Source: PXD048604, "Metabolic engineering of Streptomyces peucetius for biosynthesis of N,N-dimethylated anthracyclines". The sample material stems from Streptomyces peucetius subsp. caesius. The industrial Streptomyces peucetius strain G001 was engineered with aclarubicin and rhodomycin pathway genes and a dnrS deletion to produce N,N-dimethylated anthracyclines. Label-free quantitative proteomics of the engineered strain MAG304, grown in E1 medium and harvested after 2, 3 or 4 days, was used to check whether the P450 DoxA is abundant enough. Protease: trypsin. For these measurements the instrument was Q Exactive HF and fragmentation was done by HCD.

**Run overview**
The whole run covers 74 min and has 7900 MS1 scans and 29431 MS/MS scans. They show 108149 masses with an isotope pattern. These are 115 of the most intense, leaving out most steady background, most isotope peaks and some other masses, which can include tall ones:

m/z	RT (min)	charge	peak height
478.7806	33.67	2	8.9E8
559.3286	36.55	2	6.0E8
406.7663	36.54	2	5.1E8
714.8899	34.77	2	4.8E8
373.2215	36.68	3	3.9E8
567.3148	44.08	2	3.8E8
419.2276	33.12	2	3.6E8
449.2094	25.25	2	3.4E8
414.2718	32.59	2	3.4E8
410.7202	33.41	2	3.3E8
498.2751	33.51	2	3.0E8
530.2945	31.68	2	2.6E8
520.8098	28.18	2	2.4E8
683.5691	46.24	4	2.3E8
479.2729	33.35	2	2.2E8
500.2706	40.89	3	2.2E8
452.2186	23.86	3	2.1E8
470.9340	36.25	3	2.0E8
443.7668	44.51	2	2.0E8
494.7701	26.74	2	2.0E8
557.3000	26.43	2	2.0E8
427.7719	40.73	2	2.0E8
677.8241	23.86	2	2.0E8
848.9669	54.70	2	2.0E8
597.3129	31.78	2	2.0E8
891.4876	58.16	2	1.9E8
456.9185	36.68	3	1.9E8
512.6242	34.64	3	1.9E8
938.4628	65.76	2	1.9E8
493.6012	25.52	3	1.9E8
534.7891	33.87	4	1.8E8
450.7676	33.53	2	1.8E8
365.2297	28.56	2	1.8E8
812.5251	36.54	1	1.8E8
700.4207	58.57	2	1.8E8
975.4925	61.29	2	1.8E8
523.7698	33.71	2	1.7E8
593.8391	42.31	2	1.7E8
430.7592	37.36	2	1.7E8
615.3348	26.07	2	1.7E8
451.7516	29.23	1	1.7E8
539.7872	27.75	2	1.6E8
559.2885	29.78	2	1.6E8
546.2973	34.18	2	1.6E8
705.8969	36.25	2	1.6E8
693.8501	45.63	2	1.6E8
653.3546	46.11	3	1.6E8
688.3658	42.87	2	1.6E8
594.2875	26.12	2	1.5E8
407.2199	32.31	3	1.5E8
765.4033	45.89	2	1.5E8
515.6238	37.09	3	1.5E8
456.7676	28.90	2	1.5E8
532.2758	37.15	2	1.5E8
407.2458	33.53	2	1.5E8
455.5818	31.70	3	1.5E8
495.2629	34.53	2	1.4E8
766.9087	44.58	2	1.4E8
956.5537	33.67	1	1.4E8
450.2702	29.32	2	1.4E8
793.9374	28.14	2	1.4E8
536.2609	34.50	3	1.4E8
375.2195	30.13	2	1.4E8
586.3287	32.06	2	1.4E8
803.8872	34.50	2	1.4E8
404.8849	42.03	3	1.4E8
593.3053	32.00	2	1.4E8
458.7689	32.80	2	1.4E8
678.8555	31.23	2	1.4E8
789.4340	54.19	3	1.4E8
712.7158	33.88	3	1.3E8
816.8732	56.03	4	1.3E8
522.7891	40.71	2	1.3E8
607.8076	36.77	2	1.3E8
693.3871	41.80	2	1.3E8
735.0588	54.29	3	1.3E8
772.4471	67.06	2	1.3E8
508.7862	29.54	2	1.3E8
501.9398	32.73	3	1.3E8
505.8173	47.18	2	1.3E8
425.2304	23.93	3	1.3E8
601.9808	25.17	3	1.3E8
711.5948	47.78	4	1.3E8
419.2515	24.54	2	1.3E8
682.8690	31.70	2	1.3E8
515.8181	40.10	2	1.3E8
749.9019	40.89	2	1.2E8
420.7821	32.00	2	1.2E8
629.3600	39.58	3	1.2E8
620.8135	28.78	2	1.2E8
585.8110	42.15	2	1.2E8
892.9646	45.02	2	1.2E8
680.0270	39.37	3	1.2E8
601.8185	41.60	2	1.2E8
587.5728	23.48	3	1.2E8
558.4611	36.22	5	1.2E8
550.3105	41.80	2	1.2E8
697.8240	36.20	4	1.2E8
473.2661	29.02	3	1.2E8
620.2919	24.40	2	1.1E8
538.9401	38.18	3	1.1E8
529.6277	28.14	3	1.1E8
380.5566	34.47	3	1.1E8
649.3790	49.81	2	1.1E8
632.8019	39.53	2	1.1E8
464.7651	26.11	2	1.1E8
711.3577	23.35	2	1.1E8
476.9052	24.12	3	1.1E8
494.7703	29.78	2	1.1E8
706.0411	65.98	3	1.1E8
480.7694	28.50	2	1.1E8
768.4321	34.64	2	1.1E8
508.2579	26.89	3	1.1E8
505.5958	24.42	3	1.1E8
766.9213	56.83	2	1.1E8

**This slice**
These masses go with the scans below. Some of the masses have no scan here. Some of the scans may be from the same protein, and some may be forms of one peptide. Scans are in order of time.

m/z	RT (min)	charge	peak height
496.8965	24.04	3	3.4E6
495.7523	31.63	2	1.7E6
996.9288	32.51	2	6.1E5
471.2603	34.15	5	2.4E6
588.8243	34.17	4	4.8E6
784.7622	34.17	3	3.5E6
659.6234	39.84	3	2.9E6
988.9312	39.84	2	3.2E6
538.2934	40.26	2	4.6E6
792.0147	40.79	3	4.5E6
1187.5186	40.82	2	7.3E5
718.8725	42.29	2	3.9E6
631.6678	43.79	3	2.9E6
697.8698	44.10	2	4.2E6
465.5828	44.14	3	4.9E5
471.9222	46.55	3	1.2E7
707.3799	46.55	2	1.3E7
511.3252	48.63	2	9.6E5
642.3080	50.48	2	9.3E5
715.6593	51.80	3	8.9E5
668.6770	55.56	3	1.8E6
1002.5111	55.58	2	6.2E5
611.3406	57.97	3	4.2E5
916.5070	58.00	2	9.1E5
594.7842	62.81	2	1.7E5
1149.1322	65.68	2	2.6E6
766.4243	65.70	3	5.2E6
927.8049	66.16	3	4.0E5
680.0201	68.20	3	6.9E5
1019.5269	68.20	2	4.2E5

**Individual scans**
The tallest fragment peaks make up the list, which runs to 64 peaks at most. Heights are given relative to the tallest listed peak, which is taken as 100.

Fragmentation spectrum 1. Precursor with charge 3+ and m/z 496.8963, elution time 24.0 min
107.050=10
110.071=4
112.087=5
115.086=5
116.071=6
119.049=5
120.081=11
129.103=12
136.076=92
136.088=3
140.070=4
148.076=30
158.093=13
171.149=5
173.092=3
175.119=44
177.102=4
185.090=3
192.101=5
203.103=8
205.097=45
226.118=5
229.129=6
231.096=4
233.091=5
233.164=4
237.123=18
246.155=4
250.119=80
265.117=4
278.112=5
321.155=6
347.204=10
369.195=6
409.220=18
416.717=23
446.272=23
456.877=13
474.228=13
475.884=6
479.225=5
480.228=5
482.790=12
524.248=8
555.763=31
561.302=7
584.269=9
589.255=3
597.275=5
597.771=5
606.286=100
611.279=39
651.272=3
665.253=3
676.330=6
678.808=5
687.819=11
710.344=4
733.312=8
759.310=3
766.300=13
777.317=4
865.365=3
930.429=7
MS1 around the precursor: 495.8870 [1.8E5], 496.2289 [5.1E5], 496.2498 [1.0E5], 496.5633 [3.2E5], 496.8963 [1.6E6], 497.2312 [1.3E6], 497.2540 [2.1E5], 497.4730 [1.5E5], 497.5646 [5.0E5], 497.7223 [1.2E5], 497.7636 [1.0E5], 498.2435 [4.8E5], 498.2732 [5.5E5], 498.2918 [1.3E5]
Ions assigned:
imm(R-17)	112.087
imm(F)	120.081
y(1)-17	158.093
y(1)	175.119
a(2)	203.103
b(2)	231.096
y(3)	409.220
b(4)	474.228
y(4)	524.248
b(5)	589.255
y(5)	611.279
y(6)	710.344
b(7)-18	759.310
b(7)	777.317
Sequence: TEDKDTSVSDSFR picked at isotope +2, 99%

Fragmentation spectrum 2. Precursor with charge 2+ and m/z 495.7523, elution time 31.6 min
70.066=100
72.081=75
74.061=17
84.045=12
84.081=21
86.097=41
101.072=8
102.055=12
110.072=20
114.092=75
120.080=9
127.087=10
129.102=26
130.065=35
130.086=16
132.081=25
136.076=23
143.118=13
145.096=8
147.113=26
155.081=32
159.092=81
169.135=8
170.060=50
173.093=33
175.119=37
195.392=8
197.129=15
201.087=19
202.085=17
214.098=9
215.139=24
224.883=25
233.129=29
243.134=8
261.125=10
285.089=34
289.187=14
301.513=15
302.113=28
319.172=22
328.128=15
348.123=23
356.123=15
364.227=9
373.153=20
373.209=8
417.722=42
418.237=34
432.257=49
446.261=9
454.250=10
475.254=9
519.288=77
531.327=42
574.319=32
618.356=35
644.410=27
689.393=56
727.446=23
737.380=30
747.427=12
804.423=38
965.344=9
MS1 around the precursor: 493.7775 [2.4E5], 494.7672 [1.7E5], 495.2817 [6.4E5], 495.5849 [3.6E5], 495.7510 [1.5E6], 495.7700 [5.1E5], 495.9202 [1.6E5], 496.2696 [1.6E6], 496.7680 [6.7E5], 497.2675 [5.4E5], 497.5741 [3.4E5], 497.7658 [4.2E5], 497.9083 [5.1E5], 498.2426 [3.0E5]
Ions assigned:
imm(V)	72.081
imm(T)	74.061
imm(W)	159.092
y(1)	175.119
b(2)	302.113
b(3)	373.153
y(4)	418.237
y(5)	519.288
y(6)	618.356
y(7)	689.393
y(8)	804.423
Sequence: WDAVTGSVR, 90%
From: Trehalose 6-phosphate phosphatase (otsB, A0ABY6I7T5)

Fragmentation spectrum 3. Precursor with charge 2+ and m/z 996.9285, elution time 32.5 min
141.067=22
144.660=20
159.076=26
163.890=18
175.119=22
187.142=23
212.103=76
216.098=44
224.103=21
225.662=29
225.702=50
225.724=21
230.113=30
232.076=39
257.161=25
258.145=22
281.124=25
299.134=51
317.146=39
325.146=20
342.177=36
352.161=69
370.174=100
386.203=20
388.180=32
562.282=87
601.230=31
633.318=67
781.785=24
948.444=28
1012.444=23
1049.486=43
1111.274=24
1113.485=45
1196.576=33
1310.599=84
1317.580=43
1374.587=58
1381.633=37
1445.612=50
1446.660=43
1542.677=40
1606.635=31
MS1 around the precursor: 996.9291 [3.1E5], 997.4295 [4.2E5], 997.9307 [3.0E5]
Ions assigned:
b(2)-18	141.067
b(2)	159.076
int(AGT-18)	212.103
b(3)	216.098
int(AGT)	230.113
int(AC[Carbamidomethyl])	232.076
y(2)-18	257.161
y(2)-17	258.145
b(4)-18	299.134
b(4)	317.146
b(5)-18	370.174
y(3)-18	386.203
b(5)	388.180
y(5)	562.282
b(7)-18	601.230
y(6)	633.318
y(9)-64	948.444
y(9)	1012.444
y(10)-64	1049.486
y(10)	1113.485
y(13)-64	1310.599
y(12)	1317.580
y(13)	1374.587
y(14)-64	1381.633
Sequence: SAGTAC[Carbamidomethyl]AGGFTM[Oxidation]TMAGTEQK, 50%; alternatively SAGTAC[Carbamidomethyl]AGGFTMTM[Oxidation]AGTEQK, 45%

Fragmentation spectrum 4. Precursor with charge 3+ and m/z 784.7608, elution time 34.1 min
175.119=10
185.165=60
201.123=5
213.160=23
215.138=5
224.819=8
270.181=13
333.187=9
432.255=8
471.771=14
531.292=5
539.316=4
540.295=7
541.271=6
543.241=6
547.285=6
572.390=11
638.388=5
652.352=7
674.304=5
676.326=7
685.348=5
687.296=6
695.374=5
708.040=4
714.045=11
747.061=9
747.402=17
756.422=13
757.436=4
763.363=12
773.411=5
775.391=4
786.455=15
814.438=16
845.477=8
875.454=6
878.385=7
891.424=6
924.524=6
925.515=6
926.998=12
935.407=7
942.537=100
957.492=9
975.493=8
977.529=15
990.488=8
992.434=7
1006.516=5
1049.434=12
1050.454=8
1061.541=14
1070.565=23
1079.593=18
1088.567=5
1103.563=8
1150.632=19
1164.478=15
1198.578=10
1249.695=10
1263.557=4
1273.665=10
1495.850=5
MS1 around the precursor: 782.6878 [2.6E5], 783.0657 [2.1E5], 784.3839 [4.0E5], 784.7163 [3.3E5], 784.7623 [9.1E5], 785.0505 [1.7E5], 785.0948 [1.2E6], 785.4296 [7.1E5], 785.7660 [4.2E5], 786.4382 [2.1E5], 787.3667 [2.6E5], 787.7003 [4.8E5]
Ions assigned:
a(2)	185.165
b(2)	213.160
b(3)	270.181
y(9)^2+	471.771
y(10)-18^2+	531.292
y(10)^2+	540.295
y(5)	572.390
y(21)^3+	714.045
y(22)^3+	747.061
y(22)^3+ isotope	747.402
y(8)	845.477
y(9)-18	924.524
y(9)-17	925.515
y(18)^2+	926.998
y(9)	942.537
y(19)^2+	977.529
y(21)-18^2+	1061.541
y(21)^2+	1070.565
y(10)	1079.593
b(11)	1103.563
y(11)	1150.632
y(12)	1249.695
b(13)	1273.665
y(14)	1495.850
Sequence: IVGETGGKDFVVAHPSADRGVLK, 99%

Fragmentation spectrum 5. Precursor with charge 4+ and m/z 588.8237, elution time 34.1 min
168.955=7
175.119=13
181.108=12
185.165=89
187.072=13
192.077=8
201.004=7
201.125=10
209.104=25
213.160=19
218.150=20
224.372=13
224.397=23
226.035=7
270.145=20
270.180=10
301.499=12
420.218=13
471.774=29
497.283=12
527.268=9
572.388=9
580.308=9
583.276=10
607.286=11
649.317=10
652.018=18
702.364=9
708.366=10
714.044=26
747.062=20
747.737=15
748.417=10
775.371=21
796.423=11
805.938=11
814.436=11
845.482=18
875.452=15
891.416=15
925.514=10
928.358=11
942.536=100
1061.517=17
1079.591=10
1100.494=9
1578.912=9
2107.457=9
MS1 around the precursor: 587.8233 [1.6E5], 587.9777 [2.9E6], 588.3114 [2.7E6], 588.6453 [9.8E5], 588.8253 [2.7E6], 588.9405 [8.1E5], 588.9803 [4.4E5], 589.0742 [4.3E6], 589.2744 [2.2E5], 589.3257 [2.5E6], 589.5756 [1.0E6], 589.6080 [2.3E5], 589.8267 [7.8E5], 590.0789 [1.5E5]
Same neutral mass as scan 4, in a different charge state and at about the same time. Shared peaks include that scan's b(3), y(5), y(8), y(9), y(9)^2+, y(10), y(21)^3+ and y(22)^3+.
Ions assigned:
int(AH-28)	181.108
a(2)	185.165
int(GE)	187.072
int(AH)	209.104
b(2)	213.160
b(3)	270.180
b(9)-18^2+	420.218
y(9)^2+	471.774
y(5)	572.388
y(19)^3+	652.018
y(21)^3+	714.044
y(22)^3+	747.062
y(14)^2+	748.417
y(15)^2+	805.938
y(8)	845.482
y(9)-17	925.514
y(9)	942.536
y(10)	1079.591
Sequence: IVGETGGKDFVVAHPSADRGVLK, 90%

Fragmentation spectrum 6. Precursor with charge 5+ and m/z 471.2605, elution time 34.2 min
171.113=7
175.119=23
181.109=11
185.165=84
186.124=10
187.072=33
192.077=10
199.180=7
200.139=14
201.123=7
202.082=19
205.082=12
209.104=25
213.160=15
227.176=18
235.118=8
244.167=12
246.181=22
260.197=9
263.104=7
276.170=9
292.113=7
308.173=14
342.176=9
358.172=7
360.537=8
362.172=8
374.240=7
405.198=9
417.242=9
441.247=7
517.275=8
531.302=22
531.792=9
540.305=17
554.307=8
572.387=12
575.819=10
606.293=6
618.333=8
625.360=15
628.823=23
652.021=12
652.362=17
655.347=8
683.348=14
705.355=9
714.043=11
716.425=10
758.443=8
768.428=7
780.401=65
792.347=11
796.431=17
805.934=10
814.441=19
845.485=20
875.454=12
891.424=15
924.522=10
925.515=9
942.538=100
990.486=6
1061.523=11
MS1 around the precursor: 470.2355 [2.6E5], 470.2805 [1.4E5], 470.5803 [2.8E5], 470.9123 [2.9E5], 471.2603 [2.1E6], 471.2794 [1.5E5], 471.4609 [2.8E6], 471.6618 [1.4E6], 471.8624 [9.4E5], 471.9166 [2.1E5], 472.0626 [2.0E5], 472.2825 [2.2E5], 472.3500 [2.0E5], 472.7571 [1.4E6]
Same neutral mass as scan 5, in a different charge state and at about the same time. The peaks in common include scan 5's b(2), y(5), y(8), y(9), y(15)^2+, y(19)^3+ and y(21)^3+.
Ions assigned:
int(VA)	171.113
int(AH-28)	181.109
a(2)	185.165
int(GK)	186.124
int(GE)	187.072
int(AH)	209.104
b(2)	213.160
int(HP)	235.118
y(2)	260.197
int(DF)	263.104
int(VAH)	308.173
int(GGKD)	358.172
y(10)^3+	360.537
int(DFV)	362.172
y(12)^3+	417.242
y(10)-18^2+	531.302
y(10)-17^2+	531.792
y(10)^2+	540.305
y(5)	572.387
y(11)^2+	575.819
y(18)^3+	618.333
y(12)^2+	625.360
b(13)-17^2+	628.823
y(19)^3+	652.021
y(21)^3+	714.043
y(7)	758.443
y(15)^2+	805.934
y(8)	845.485
y(9)-18	924.522
y(9)-17	925.515
y(9)	942.538
Sequence: IVGETGGKDFVVAHPSADRGVLK, 99%

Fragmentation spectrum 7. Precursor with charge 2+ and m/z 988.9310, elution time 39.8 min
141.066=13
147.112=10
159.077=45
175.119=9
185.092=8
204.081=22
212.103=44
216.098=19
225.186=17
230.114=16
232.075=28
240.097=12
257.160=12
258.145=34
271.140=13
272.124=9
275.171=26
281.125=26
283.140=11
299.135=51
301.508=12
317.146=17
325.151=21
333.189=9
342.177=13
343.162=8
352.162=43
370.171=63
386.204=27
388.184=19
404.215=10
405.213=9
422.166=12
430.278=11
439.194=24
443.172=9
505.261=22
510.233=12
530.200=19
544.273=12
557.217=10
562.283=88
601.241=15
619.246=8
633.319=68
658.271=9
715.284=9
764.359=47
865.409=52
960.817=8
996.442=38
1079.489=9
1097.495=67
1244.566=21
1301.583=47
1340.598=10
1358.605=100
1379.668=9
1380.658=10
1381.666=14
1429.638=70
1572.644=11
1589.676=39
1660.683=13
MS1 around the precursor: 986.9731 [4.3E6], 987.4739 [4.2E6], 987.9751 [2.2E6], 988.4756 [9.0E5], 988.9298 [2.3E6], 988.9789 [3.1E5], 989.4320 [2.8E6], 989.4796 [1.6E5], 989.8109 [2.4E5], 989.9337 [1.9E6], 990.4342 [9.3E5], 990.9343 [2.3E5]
Ions assigned:
b(2)-18	141.066
y(1)	147.112
b(2)	159.077
int(AC[Carbamidomethyl]-28)	204.081
int(AGT-18)	212.103
b(3)	216.098
int(AGT)	230.114
int(AC[Carbamidomethyl])	232.075
y(2)-18	257.160
y(2)-17	258.145
y(2)	275.171
b(4)-18	299.135
b(4)	317.146
b(5)-18	370.171
y(3)-18	386.204
b(5)	388.184
y(3)	404.215
y(4)	505.261
b(6)-18	530.200
y(5)-18	544.273
y(5)	562.283
b(7)-18	601.241
b(7)	619.246
y(6)	633.319
b(8)-18	658.271
b(9)-18	715.284
y(7)	764.359
y(8)	865.409
y(9)	996.442
y(10)-18	1079.489
y(10)	1097.495
y(11)	1244.566
y(12)	1301.583
y(13)-18	1340.598
y(13)	1358.605
y(14)	1429.638
y(15)-17	1572.644
y(15)	1589.676
Sequence: SAGTAC[Carbamidomethyl]AGGFTMTMAGTEQK, 99%

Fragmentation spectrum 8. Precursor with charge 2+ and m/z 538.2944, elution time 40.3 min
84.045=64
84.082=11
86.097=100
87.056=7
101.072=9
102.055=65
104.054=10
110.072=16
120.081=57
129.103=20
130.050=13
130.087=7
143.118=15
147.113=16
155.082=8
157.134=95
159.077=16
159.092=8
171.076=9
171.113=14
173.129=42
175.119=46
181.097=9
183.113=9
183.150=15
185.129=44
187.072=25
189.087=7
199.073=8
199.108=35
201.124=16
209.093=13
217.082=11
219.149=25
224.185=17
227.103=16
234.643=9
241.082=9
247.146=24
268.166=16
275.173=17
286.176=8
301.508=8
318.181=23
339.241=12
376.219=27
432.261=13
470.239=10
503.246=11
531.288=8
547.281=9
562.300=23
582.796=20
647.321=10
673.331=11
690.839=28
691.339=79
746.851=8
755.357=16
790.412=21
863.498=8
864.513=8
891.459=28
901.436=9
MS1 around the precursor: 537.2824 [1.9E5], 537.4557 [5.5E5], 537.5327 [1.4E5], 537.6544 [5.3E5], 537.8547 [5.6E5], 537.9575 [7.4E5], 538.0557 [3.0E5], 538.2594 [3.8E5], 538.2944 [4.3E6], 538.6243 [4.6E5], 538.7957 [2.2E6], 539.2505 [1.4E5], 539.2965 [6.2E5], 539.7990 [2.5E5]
Ions assigned:
imm(E-18)	84.045
imm(K-17)	84.082
imm(L/I)	86.097
imm(E)	102.055
y(1)-18	129.103
y(1)-17	130.087
y(1)	147.113
a(2)	157.134
imm(W)	159.092
b(2)	185.129
y(2)-17	201.124
b(3)-18	268.166
y(3)	275.173
b(3)	286.176
y(4)	376.219
y(5)	562.300
y(6)-18	673.331
y(6)	691.339
y(7)	790.412
y(8)	891.459
Sequence: ALTVEWTGAK, 99%
From: aminodeoxychorismate lyase (OGH68_06375, A0ABY6I2S6)

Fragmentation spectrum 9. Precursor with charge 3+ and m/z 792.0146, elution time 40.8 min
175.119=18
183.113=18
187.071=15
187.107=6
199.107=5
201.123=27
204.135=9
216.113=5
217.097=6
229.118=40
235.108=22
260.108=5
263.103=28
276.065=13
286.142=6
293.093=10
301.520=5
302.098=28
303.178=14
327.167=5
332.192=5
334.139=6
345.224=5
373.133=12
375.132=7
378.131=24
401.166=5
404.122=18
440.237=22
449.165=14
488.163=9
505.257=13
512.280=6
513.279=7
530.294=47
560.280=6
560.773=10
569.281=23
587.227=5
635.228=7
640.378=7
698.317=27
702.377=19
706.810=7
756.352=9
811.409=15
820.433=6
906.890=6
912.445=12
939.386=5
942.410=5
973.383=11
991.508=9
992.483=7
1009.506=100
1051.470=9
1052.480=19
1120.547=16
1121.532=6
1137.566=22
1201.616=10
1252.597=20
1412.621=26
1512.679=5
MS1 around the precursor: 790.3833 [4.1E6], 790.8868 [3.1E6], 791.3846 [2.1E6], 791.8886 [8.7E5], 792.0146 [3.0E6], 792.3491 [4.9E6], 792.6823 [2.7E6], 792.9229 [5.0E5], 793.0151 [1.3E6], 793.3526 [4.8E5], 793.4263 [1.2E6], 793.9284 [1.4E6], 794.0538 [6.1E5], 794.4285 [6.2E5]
Ions assigned:
y(1)	175.119
int(DA)	187.071
int(PT)	199.107
a(2)	201.123
b(2)	229.118
int(DF-28)	235.108
int(VC[Carbamidomethyl])	260.108
int(DF)	263.103
int(C[Carbamidomethyl]D)	276.065
int(ADV)	286.142
int(DAD)	302.098
y(2)	303.178
int(QPT)	327.167
int(FDA)	334.139
int(DADA)	373.133
int(DVC[Carbamidomethyl])	375.132
int(DFD)	378.131
int(DADV)	401.166
int(C[Carbamidomethyl]DQ)	404.122
y(3)	440.237
int(DFDA)	449.165
y(8)^2+	505.257
y(9)-18^2+	560.280
y(9)-17^2+	560.773
y(4)	569.281
y(5)	698.317
y(11)^2+	706.810
y(12)^2+	756.352
y(6)	811.409
y(15)^2+	906.890
y(7)	912.445
y(16)^2+	942.410
y(8)-18	991.508
y(8)-17	992.483
y(8)	1009.506
y(9)-17	1120.547
y(9)	1137.566
y(10)	1252.597
y(11)	1412.621
Sequence: IDFDADADVC[Carbamidomethyl]DQPTLEEHQR, 99%

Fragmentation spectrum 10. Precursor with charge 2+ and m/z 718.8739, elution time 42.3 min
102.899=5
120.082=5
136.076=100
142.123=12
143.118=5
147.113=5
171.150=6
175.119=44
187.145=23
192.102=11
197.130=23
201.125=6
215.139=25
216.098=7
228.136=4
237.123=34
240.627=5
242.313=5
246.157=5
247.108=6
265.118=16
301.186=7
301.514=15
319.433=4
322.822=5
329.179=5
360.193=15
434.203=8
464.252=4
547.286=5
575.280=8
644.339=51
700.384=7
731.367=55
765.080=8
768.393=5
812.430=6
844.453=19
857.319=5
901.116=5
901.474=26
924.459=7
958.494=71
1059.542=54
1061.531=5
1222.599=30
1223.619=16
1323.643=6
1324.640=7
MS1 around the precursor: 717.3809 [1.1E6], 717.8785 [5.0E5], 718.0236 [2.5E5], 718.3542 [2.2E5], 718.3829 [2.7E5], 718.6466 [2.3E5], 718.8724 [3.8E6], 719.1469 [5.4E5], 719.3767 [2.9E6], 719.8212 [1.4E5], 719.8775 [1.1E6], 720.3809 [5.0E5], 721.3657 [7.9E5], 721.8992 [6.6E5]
Ions assigned:
imm(Y)	136.076
y(1)	175.119
a(2)	187.145
b(2)-18	197.130
int(LS)	201.125
b(2)	215.139
int(TGG)	216.098
int(GGL)	228.136
int(TY-28)	237.123
int(TY-18)	247.108
int(TY)	265.118
int(TGGL)	329.179
b(3)-18	360.193
y(4)	434.203
y(5)	547.286
b(6)-18	575.280
y(6)	644.339
y(7)	731.367
y(8)	844.453
y(9)	901.474
y(10)	958.494
y(11)	1059.542
y(12)	1222.599
y(13)	1323.643
y(13) isotope	1324.640
Sequence: ITYTGGLSPLGSDR, 99%
From: aminodeoxychorismate lyase (OGH68_06375, A0ABY6I2S6)

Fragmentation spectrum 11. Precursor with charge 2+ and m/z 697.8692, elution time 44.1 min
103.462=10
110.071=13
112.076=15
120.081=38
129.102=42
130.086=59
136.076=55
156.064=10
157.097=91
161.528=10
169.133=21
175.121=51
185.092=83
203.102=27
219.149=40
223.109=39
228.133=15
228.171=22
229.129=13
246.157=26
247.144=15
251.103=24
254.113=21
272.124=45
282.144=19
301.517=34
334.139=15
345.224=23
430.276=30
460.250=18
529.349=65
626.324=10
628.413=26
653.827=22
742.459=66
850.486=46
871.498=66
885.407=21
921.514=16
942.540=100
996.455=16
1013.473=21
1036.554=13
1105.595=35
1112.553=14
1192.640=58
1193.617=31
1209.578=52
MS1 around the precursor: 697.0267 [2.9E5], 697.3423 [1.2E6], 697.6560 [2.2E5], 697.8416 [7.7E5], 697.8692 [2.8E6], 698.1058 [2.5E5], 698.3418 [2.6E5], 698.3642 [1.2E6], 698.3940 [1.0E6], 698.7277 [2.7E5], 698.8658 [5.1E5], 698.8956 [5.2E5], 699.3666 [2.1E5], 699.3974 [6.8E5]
Ions assigned:
imm(Y)	136.076
y(1)	175.121
b(2)-18	185.092
b(2)	203.102
int(SY-28)	223.109
y(2)-17	229.129
y(2)	246.157
int(SY)	251.103
b(3)-18	272.124
y(4)	430.276
y(5)	529.349
y(6)	628.413
y(7)	742.459
y(8)	871.498
y(9)	942.540
y(10)	1105.595
y(11)	1192.640
Sequence: TTSYAENVVALAR, 99%
From: aminodeoxychorismate lyase (OGH68_06375, A0ABY6I2S6)
Likely co-fragmented peptide: SPPVQYFDDVAR, 2+, precursor 697.34. Ions: b(3) 282.144, y(3) 345.224, y(4) 460.250, y(7) 885.407, y(8) 1013.473

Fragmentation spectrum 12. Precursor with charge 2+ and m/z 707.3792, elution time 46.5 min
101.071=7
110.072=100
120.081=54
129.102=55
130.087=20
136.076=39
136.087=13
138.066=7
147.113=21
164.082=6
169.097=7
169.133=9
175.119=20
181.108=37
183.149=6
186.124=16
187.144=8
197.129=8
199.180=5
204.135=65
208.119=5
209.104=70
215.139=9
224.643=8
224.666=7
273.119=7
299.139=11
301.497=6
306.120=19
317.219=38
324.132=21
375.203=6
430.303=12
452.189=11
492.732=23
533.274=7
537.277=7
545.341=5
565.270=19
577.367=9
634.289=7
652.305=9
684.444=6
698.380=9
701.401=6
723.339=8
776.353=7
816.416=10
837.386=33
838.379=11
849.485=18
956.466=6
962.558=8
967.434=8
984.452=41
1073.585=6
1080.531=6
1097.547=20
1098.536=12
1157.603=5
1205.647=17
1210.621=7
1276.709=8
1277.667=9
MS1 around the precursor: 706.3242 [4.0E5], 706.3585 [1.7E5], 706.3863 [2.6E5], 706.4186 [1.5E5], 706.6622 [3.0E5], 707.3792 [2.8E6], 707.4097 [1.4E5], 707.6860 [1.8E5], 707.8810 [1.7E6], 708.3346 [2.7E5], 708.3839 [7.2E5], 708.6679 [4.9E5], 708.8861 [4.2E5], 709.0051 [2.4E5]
Ions assigned:
imm(Q)	101.071
imm(H)	110.072
imm(F)	120.081
y(1)-18	129.102
y(1)-17	130.087
y(1)	147.113
a(2)	181.108
y(2)-18	186.124
y(2)	204.135
b(2)	209.104
int(SAN)	273.119
b(3)-18	306.120
y(3)	317.219
b(3)	324.132
int(NFL)	375.203
y(4)	430.303
b(4)	452.189
b(9)^2+	492.732
a(5)	537.277
b(5)	565.270
y(5)	577.367
b(6)-18	634.289
b(6)	652.305
p-18^2+	698.380
b(7)	723.339
b(8)	837.386
y(8)	849.485
y(9)	962.558
b(9)-17	967.434
b(9)	984.452
y(10)-17	1073.585
b(10)	1097.547
y(11)	1205.647
b(11)	1210.621
y(12)	1276.709
Sequence: HADQLSANFLLGK, 99%

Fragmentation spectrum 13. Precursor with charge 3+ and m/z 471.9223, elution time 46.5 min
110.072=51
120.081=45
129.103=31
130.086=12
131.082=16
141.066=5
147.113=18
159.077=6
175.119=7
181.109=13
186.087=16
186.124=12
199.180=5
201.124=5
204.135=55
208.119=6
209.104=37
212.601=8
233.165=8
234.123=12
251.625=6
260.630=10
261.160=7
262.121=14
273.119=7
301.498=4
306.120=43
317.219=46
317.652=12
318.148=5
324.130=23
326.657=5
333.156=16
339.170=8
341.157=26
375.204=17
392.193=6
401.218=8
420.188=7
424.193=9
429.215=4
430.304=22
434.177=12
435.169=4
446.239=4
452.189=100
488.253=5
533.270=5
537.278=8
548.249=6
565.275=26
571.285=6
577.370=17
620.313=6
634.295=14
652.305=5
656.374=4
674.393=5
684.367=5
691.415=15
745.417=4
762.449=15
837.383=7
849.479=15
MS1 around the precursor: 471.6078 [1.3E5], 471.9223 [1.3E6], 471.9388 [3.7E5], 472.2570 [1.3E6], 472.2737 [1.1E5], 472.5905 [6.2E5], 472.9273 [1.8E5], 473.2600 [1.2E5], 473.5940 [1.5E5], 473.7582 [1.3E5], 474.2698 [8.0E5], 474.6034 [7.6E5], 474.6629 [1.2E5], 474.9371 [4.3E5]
Same neutral mass as scan 12, in a different charge state and at about the same time. Recurring here: that scan's b(6), b(8), y(1), y(2), y(3), y(4), y(5) and y(8).
Ions assigned:
imm(H)	110.072
imm(F)	120.081
y(1)-18	129.103
y(1)-17	130.086
int(SA-28)	131.082
int(SA-18)	141.066
y(1)	147.113
int(SA)	159.077
a(2)	181.109
int(AN)	186.087
y(2)-18	186.124
int(LS)	201.124
y(2)	204.135
b(2)	209.104
int(FL-28)	233.165
int(NF-28)	234.123
int(FL)	261.160
int(NF)	262.121
int(SAN)	273.119
b(3)-18	306.120
y(3)	317.219
b(6)-18^2+	317.652
b(6)-17^2+	318.148
b(3)	324.130
b(6)^2+	326.657
int(ANF)	333.156
int(NFL)	375.204
int(SANF)	420.188
a(4)	424.193
y(4)	430.304
b(4)-18	434.177
b(4)-17	435.169
int(ANFL)	446.239
b(4)	452.189
a(5)	537.278
b(5)-17	548.249
b(5)	565.275
y(5)	577.370
b(6)-18	634.295
b(6)	652.305
y(6)-17	674.393
y(6)	691.415
y(7)-17	745.417
y(7)	762.449
b(8)	837.383
y(8)	849.479
Sequence: HADQLSANFLLGK, 99%

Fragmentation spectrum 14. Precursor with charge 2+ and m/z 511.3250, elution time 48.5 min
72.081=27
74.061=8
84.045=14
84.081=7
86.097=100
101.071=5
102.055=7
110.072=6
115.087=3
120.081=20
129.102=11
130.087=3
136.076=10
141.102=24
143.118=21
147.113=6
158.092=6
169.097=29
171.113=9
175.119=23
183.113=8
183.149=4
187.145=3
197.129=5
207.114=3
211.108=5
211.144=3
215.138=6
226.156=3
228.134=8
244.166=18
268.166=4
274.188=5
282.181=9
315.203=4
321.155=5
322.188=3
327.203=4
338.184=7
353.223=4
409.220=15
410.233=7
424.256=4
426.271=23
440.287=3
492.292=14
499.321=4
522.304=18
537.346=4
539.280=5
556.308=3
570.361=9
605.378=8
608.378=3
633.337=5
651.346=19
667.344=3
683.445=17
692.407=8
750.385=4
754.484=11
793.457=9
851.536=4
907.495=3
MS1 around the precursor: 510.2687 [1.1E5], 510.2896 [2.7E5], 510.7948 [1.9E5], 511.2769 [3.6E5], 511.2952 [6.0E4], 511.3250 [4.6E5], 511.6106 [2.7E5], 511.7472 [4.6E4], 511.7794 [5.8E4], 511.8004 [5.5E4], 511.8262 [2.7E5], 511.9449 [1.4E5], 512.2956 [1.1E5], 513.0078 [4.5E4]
Ions assigned:
imm(V)	72.081
imm(K-17)	84.081
imm(L/I)	86.097
y(1)-18	129.102
y(1)-17	130.087
a(2)	143.118
y(1)	147.113
b(2)	171.113
y(2)-18	226.156
y(2)	244.166
b(3)	268.166
int(PAL)	282.181
y(3)	315.203
int(ALAA)	327.203
int(PALAA)	424.256
y(9)^2+	426.271
y(5)	499.321
y(6)	570.361
y(7)	683.445
y(8)	754.484
y(9)	851.536
Sequence: AVPALAALAPK, 99%
From: Trehalose 6-phosphate phosphatase (otsB, A0ABY6I7T5)

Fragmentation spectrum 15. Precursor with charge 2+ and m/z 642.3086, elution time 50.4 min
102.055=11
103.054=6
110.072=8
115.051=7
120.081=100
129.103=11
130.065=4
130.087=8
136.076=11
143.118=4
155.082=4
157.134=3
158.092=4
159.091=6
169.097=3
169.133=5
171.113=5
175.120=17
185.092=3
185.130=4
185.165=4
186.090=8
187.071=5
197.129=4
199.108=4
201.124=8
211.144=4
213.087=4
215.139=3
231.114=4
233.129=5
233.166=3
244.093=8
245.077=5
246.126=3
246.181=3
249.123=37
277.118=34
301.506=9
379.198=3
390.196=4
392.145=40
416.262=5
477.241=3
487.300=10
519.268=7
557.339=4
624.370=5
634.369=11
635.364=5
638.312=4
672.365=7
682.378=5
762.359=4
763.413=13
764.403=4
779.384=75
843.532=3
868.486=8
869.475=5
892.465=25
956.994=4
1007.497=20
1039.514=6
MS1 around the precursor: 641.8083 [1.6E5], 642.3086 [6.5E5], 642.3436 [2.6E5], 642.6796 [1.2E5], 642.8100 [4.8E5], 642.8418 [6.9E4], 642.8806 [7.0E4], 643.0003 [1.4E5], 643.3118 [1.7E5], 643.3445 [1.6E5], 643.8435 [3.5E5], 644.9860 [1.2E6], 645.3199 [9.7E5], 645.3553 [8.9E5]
Ions assigned:
imm(E)	102.055
imm(F)	120.081
imm(Y)	136.076
y(1)-17	158.092
imm(W)	159.091
y(1)	175.120
int(LP)	211.144
int(ED)	245.077
a(2)	249.123
b(2)	277.118
y(6)^2+	390.196
b(3)	392.145
y(4)	519.268
y(6)-17	762.359
y(6)	779.384
y(7)	892.465
y(8)	1007.497
Sequence: FEDLPYSAWR, 99%

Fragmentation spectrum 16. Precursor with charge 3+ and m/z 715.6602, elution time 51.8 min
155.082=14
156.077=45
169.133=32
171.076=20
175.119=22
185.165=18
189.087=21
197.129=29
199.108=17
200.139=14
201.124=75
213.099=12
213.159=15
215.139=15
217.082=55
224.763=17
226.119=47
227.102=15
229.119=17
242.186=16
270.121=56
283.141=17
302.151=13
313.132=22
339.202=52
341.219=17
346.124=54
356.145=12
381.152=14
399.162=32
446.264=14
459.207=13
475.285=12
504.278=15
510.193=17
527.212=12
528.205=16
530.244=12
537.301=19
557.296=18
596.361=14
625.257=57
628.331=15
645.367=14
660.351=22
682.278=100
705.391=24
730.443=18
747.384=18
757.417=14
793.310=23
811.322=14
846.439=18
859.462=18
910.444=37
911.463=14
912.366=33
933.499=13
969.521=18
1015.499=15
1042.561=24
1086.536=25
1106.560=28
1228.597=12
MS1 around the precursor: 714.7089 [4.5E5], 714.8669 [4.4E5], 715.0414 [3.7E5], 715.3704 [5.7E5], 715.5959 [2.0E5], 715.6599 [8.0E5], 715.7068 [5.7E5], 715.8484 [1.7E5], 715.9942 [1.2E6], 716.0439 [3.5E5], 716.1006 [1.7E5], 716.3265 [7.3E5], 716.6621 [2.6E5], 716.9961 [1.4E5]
Ions assigned:
int(GP)	155.082
y(1)	156.077
a(2)	189.087
int(PE-28)	199.108
int(AK)	200.139
int(VE-28)	201.124
y(2)	213.099
b(2)	217.082
int(PE)	227.102
int(VE)	229.119
y(3)	270.121
y(6)^2+	313.132
b(3)	346.124
int(PEE)	356.145
y(4)-18	381.152
y(4)	399.162
b(4)	459.207
y(5)-18	510.193
y(5)	528.205
b(5)	530.244
y(6)	625.257
y(7)	682.278
b(7)	757.417
y(8)-18	793.310
y(8)	811.322
y(9)	912.366
b(9)	1015.499
b(10)	1086.536
Sequence: TDEIAKVEEAFTEGPEEGGH, 99%

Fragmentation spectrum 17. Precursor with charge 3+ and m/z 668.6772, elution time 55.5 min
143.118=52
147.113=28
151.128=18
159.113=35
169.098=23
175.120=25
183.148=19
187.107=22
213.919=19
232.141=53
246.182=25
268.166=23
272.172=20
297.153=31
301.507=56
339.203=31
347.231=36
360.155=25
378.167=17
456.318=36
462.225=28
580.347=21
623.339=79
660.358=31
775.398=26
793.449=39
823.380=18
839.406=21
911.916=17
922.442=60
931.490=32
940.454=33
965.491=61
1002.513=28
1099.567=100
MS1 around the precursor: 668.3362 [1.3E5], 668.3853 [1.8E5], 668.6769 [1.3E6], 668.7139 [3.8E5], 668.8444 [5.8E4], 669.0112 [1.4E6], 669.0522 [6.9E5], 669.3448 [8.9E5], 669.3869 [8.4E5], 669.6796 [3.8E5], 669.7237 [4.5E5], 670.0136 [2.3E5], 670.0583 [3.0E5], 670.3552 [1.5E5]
Ions assigned:
y(1)	147.113
a(2)	159.113
b(2)-18	169.098
b(2)	187.107
y(2)	246.182
b(3)-18	268.166
y(3)	347.231
int(FET-18)	360.155
int(FET)	378.167
y(5)	623.339
y(7)	793.449
b(8)	839.406
b(9)-18	922.442
b(9)	940.454
y(9)	965.491
p^2+	1002.513
Sequence: VSVLDHGMTVGDGIFETVK, 99%
From: aminodeoxychorismate lyase (OGH68_06375, A0ABY6I2S6)

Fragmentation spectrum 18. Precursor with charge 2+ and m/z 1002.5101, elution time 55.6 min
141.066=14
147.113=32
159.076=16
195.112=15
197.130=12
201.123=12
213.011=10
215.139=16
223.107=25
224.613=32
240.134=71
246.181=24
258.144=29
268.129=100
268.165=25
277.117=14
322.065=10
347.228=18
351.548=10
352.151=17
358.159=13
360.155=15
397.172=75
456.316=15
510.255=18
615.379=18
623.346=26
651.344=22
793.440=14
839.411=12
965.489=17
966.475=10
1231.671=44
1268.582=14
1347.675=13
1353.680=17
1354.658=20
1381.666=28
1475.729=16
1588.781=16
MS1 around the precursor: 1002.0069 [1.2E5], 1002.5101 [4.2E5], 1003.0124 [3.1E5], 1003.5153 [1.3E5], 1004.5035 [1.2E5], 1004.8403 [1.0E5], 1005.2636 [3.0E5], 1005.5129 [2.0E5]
The same neutral mass as scan 17, at another charge and at about the same time. Recurring here: that scan's b(8), y(1), y(2), y(3), y(5), y(7) and y(9).
Ions assigned:
y(1)	147.113
int(TVG-18)	240.134
y(2)	246.181
int(TVG)	258.144
b(3)-18	268.165
y(3)	347.228
y(5)	623.346
b(6)	651.344
y(7)	793.440
b(8)	839.411
y(9)	965.489
b(13)	1268.582
y(13)	1353.680
b(14)	1381.666
Sequence: VSVLDHGMTVGDGIFETVK, 99%
From: aminodeoxychorismate lyase (OGH68_06375, A0ABY6I2S6)

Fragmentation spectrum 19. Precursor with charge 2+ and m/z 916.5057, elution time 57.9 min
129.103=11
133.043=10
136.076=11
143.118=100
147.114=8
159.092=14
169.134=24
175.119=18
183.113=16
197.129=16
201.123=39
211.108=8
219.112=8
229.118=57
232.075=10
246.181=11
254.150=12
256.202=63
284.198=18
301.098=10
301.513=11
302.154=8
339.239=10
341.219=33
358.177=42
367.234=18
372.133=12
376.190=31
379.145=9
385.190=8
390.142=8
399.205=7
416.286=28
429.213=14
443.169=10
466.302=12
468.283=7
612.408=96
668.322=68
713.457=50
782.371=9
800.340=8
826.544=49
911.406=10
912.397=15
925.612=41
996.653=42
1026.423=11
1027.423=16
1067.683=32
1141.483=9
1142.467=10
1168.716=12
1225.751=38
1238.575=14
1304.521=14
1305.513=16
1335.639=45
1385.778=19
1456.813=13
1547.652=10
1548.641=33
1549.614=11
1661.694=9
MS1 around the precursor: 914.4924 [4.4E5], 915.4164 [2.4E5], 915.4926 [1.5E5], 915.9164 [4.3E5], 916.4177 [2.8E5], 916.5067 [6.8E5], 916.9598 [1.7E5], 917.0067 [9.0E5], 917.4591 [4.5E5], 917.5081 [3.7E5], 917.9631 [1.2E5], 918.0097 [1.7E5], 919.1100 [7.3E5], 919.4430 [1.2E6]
Ions assigned:
y(1)-18	129.103
imm(C(cam))	133.043
y(1)	147.114
int(PV-28)	169.134
int(PV)	197.129
a(2)	201.123
b(2)-18	211.108
int(FA)	219.112
b(2)	229.118
int(AC[Carbamidomethyl])	232.075
y(2)	246.181
int(PVG)	254.150
int(AVI)	284.198
b(3)-18	358.177
int(PVGL)	367.234
b(3)	376.190
int(FAC[Carbamidomethyl])	379.145
int(AC[Carbamidomethyl]GT)	390.142
y(4)	416.286
b(4)-18	429.213
int(PVGLV)	466.302
y(6)	612.408
y(7)	713.457
y(8)	826.544
y(9)	925.612
y(10)	996.653
y(11)	1067.683
y(12)	1168.716
y(13)	1225.751
y(14)	1385.778
y(15)	1456.813
Sequence: EVFAC[Carbamidomethyl]GTAAVITPVGLVK, 99%

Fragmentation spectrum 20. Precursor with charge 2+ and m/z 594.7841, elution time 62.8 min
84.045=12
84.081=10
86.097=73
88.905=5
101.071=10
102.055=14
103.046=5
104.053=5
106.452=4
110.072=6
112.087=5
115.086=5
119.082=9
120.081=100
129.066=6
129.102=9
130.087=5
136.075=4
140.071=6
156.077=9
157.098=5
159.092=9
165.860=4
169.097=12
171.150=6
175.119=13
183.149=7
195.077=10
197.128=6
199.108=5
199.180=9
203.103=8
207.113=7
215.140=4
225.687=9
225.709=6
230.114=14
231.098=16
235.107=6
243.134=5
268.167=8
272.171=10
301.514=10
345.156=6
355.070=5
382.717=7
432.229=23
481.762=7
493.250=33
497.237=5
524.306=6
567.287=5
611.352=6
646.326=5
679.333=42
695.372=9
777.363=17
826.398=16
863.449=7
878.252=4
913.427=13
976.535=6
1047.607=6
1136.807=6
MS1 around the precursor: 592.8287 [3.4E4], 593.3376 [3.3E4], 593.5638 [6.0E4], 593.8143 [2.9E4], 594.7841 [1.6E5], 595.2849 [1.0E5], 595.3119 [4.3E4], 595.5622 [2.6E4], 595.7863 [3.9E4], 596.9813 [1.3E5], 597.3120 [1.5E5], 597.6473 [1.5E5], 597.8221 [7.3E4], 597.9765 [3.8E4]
Ions assigned:
a(2)	101.071
imm(R-17)	112.087
imm(F)	120.081
b(2)	129.066
imm(W)	159.092
y(1)	175.119
b(4)-18	345.156
y(5)	493.250
y(6)	679.333
y(7)	826.398
y(8)	913.427
Sequence: GAFSFWGGFGR, 99%

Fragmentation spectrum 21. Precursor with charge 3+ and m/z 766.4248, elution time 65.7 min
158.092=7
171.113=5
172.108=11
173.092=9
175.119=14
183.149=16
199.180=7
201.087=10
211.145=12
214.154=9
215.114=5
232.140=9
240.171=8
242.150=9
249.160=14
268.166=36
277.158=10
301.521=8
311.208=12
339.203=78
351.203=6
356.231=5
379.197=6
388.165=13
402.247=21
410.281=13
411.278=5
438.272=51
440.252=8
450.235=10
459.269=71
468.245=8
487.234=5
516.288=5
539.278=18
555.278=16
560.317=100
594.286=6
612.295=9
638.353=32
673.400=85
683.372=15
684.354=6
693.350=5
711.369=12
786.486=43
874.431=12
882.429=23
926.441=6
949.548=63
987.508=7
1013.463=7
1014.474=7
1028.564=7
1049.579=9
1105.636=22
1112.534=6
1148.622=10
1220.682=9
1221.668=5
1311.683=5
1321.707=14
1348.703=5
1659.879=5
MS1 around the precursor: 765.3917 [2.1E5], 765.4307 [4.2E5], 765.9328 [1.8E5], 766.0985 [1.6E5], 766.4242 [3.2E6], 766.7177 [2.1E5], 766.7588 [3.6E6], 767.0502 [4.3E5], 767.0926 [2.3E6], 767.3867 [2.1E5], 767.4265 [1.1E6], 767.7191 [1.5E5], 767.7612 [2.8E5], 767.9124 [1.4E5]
Ions assigned:
y(1)-17	158.092
int(GL)	171.113
a(2)	173.092
y(1)	175.119
int(PL-28)	183.149
b(2)	201.087
int(PL)	211.145
int(LQ-28)	214.154
y(2)-17	215.114
y(2)	232.140
int(LQ)	242.150
int(PGL)	268.166
int(PLQ)	339.203
y(4)	402.247
int(VPLQ)	438.272
a(5)	440.252
b(5)-18	450.235
y(5)	459.269
b(5)	468.245
b(6)	539.278
int(PLQTD)	555.278
y(6)	560.317
int(PLQTDG)	612.295
b(7)	638.353
y(7)	673.400
y(8)	786.486
y(9)	949.548
y(11)	1105.636
y(12)	1220.682
y(13)	1321.707
b(14)	1348.703
Sequence: AEPGLAVPLQTDGVYLITGGLGR, 99%

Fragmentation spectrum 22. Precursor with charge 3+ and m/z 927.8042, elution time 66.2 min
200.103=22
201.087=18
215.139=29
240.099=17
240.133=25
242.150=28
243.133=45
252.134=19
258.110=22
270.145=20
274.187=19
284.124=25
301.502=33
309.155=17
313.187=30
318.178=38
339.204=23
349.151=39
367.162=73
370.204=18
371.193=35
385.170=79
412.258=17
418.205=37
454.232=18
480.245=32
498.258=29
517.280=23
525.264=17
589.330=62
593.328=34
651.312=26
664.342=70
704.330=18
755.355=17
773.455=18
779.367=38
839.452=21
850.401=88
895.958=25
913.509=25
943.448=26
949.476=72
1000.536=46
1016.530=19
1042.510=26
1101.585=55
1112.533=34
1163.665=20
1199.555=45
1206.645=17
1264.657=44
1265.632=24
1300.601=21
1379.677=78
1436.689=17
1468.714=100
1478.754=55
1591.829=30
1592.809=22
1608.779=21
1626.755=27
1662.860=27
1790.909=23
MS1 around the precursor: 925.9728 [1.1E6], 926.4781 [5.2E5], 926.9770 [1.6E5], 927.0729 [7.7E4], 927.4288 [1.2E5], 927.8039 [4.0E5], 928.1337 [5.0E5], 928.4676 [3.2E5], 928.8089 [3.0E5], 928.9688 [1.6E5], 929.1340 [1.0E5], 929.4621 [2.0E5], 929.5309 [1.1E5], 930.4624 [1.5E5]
Ions assigned:
a(2)	215.139
int(APA)	240.133
int(AAV)	242.150
b(2)	243.133
int(TPA-18)	252.134
int(TPA)	270.145
int(DAP)	284.124
int(PAAV)	339.204
b(3)	371.193
y(4)	418.205
y(5)	517.280
y(6)	664.342
b(6)	704.330
y(7)	779.367
y(8)	850.401
b(9)	943.448
y(9)	949.476
b(10)	1042.510
y(10)	1112.533
y(11)	1199.555
y(12)	1300.601
y(14)	1468.714
y(16)-18	1608.779
y(16)	1626.755
Sequence: IEQFDAPAAVLGTPATSYVADFVGADR, 90%

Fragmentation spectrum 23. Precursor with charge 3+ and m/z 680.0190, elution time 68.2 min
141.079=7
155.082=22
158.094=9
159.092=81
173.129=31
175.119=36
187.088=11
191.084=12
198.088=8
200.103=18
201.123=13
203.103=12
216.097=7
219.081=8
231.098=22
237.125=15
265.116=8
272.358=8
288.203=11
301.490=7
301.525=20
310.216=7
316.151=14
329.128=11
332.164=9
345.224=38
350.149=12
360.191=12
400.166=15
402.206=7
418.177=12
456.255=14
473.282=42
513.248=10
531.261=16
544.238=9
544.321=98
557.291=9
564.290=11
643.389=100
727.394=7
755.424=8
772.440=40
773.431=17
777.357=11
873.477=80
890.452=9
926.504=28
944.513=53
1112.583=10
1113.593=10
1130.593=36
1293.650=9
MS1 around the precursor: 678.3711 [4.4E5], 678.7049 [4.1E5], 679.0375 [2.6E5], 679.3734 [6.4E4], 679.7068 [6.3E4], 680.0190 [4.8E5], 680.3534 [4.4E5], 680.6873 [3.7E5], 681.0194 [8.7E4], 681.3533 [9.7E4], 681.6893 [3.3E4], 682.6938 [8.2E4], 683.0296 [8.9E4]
Ions assigned:
y(1)-17	158.094
imm(W)	159.092
y(1)	175.119
int(SM-28)	191.084
int(GAS-18)	198.088
b(3)	200.103
int(TE-28)	203.103
int(GAS)	216.097
int(SM)	219.081
int(TE)	231.098
int(TY-28)	237.125
int(TY)	265.116
y(2)	288.203
int(SMI)	332.164
y(3)	345.224
int(YW)	350.149
b(5)-18	400.166
b(5)	418.177
y(4)-17	456.255
y(4)	473.282
b(6)-18	513.248
b(6)	531.261
y(5)	544.321
y(10)-17^2+	557.291
y(6)	643.389
y(7)	772.440
y(8)	873.477
b(9)-18	890.452
y(9)-18	926.504
y(9)	944.513
y(10)-18	1112.583
y(10)-18 isotope	1113.593
y(10)	1130.593
y(11)	1293.650
Sequence: AGASMILTYWATEVAQGLR, 99%

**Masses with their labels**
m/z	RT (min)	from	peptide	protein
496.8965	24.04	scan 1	TEDKDTSVSDSFR picked at isotope +2	-
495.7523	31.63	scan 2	WDAVTGSVR	otsB
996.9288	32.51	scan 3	SAGTAC[Carbamidomethyl]AGGFTM[Oxidation]TMAGTEQK (site uncertain)	-
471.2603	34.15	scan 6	IVGETGGKDFVVAHPSADRGVLK	-
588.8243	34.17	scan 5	IVGETGGKDFVVAHPSADRGVLK	-
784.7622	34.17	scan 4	IVGETGGKDFVVAHPSADRGVLK	-
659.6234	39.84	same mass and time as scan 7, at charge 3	SAGTAC[Carbamidomethyl]AGGFTMTMAGTEQK	-
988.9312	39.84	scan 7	SAGTAC[Carbamidomethyl]AGGFTMTMAGTEQK	-
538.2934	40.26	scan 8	ALTVEWTGAK	aminodeoxychorismate lyase (A0ABY6I2S6)
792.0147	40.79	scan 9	IDFDADADVC[Carbamidomethyl]DQPTLEEHQR	-
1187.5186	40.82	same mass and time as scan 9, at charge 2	IDFDADADVC[Carbamidomethyl]DQPTLEEHQR	-
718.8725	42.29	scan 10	ITYTGGLSPLGSDR	aminodeoxychorismate lyase (A0ABY6I2S6)
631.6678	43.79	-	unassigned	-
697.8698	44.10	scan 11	TTSYAENVVALAR	aminodeoxychorismate lyase (A0ABY6I2S6)
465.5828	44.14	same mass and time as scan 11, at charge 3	TTSYAENVVALAR	aminodeoxychorismate lyase (A0ABY6I2S6)
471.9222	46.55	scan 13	HADQLSANFLLGK	-
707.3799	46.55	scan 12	HADQLSANFLLGK	-
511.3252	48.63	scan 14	AVPALAALAPK	otsB
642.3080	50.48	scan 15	FEDLPYSAWR	-
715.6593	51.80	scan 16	TDEIAKVEEAFTEGPEEGGH	-
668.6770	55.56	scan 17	VSVLDHGMTVGDGIFETVK	aminodeoxychorismate lyase (A0ABY6I2S6)
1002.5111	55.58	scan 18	VSVLDHGMTVGDGIFETVK	aminodeoxychorismate lyase (A0ABY6I2S6)
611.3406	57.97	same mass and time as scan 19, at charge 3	EVFAC[Carbamidomethyl]GTAAVITPVGLVK	-
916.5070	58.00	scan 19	EVFAC[Carbamidomethyl]GTAAVITPVGLVK	-
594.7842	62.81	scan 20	GAFSFWGGFGR	-
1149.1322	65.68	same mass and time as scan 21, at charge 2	AEPGLAVPLQTDGVYLITGGLGR	-
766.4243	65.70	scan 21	AEPGLAVPLQTDGVYLITGGLGR	-
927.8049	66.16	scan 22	IEQFDAPAAVLGTPATSYVADFVGADR	-
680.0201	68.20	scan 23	AGASMILTYWATEVAQGLR	-
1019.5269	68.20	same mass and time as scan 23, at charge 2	AGASMILTYWATEVAQGLR	-

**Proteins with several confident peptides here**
- Scans 2 and 14: 2 peptides of Trehalose 6-phosphate phosphatase (otsB, A0ABY6I7T5). These scans cover residues 61-71 and 112-120 of its 284 residues.
- Scans 8, 10, 11, 17 and 18: 4 peptides of aminodeoxychorismate lyase (OGH68_06375, A0ABY6I2S6). These scans cover residues 17-35, 88-101, 142-154 and 204-213 of its 276 residues.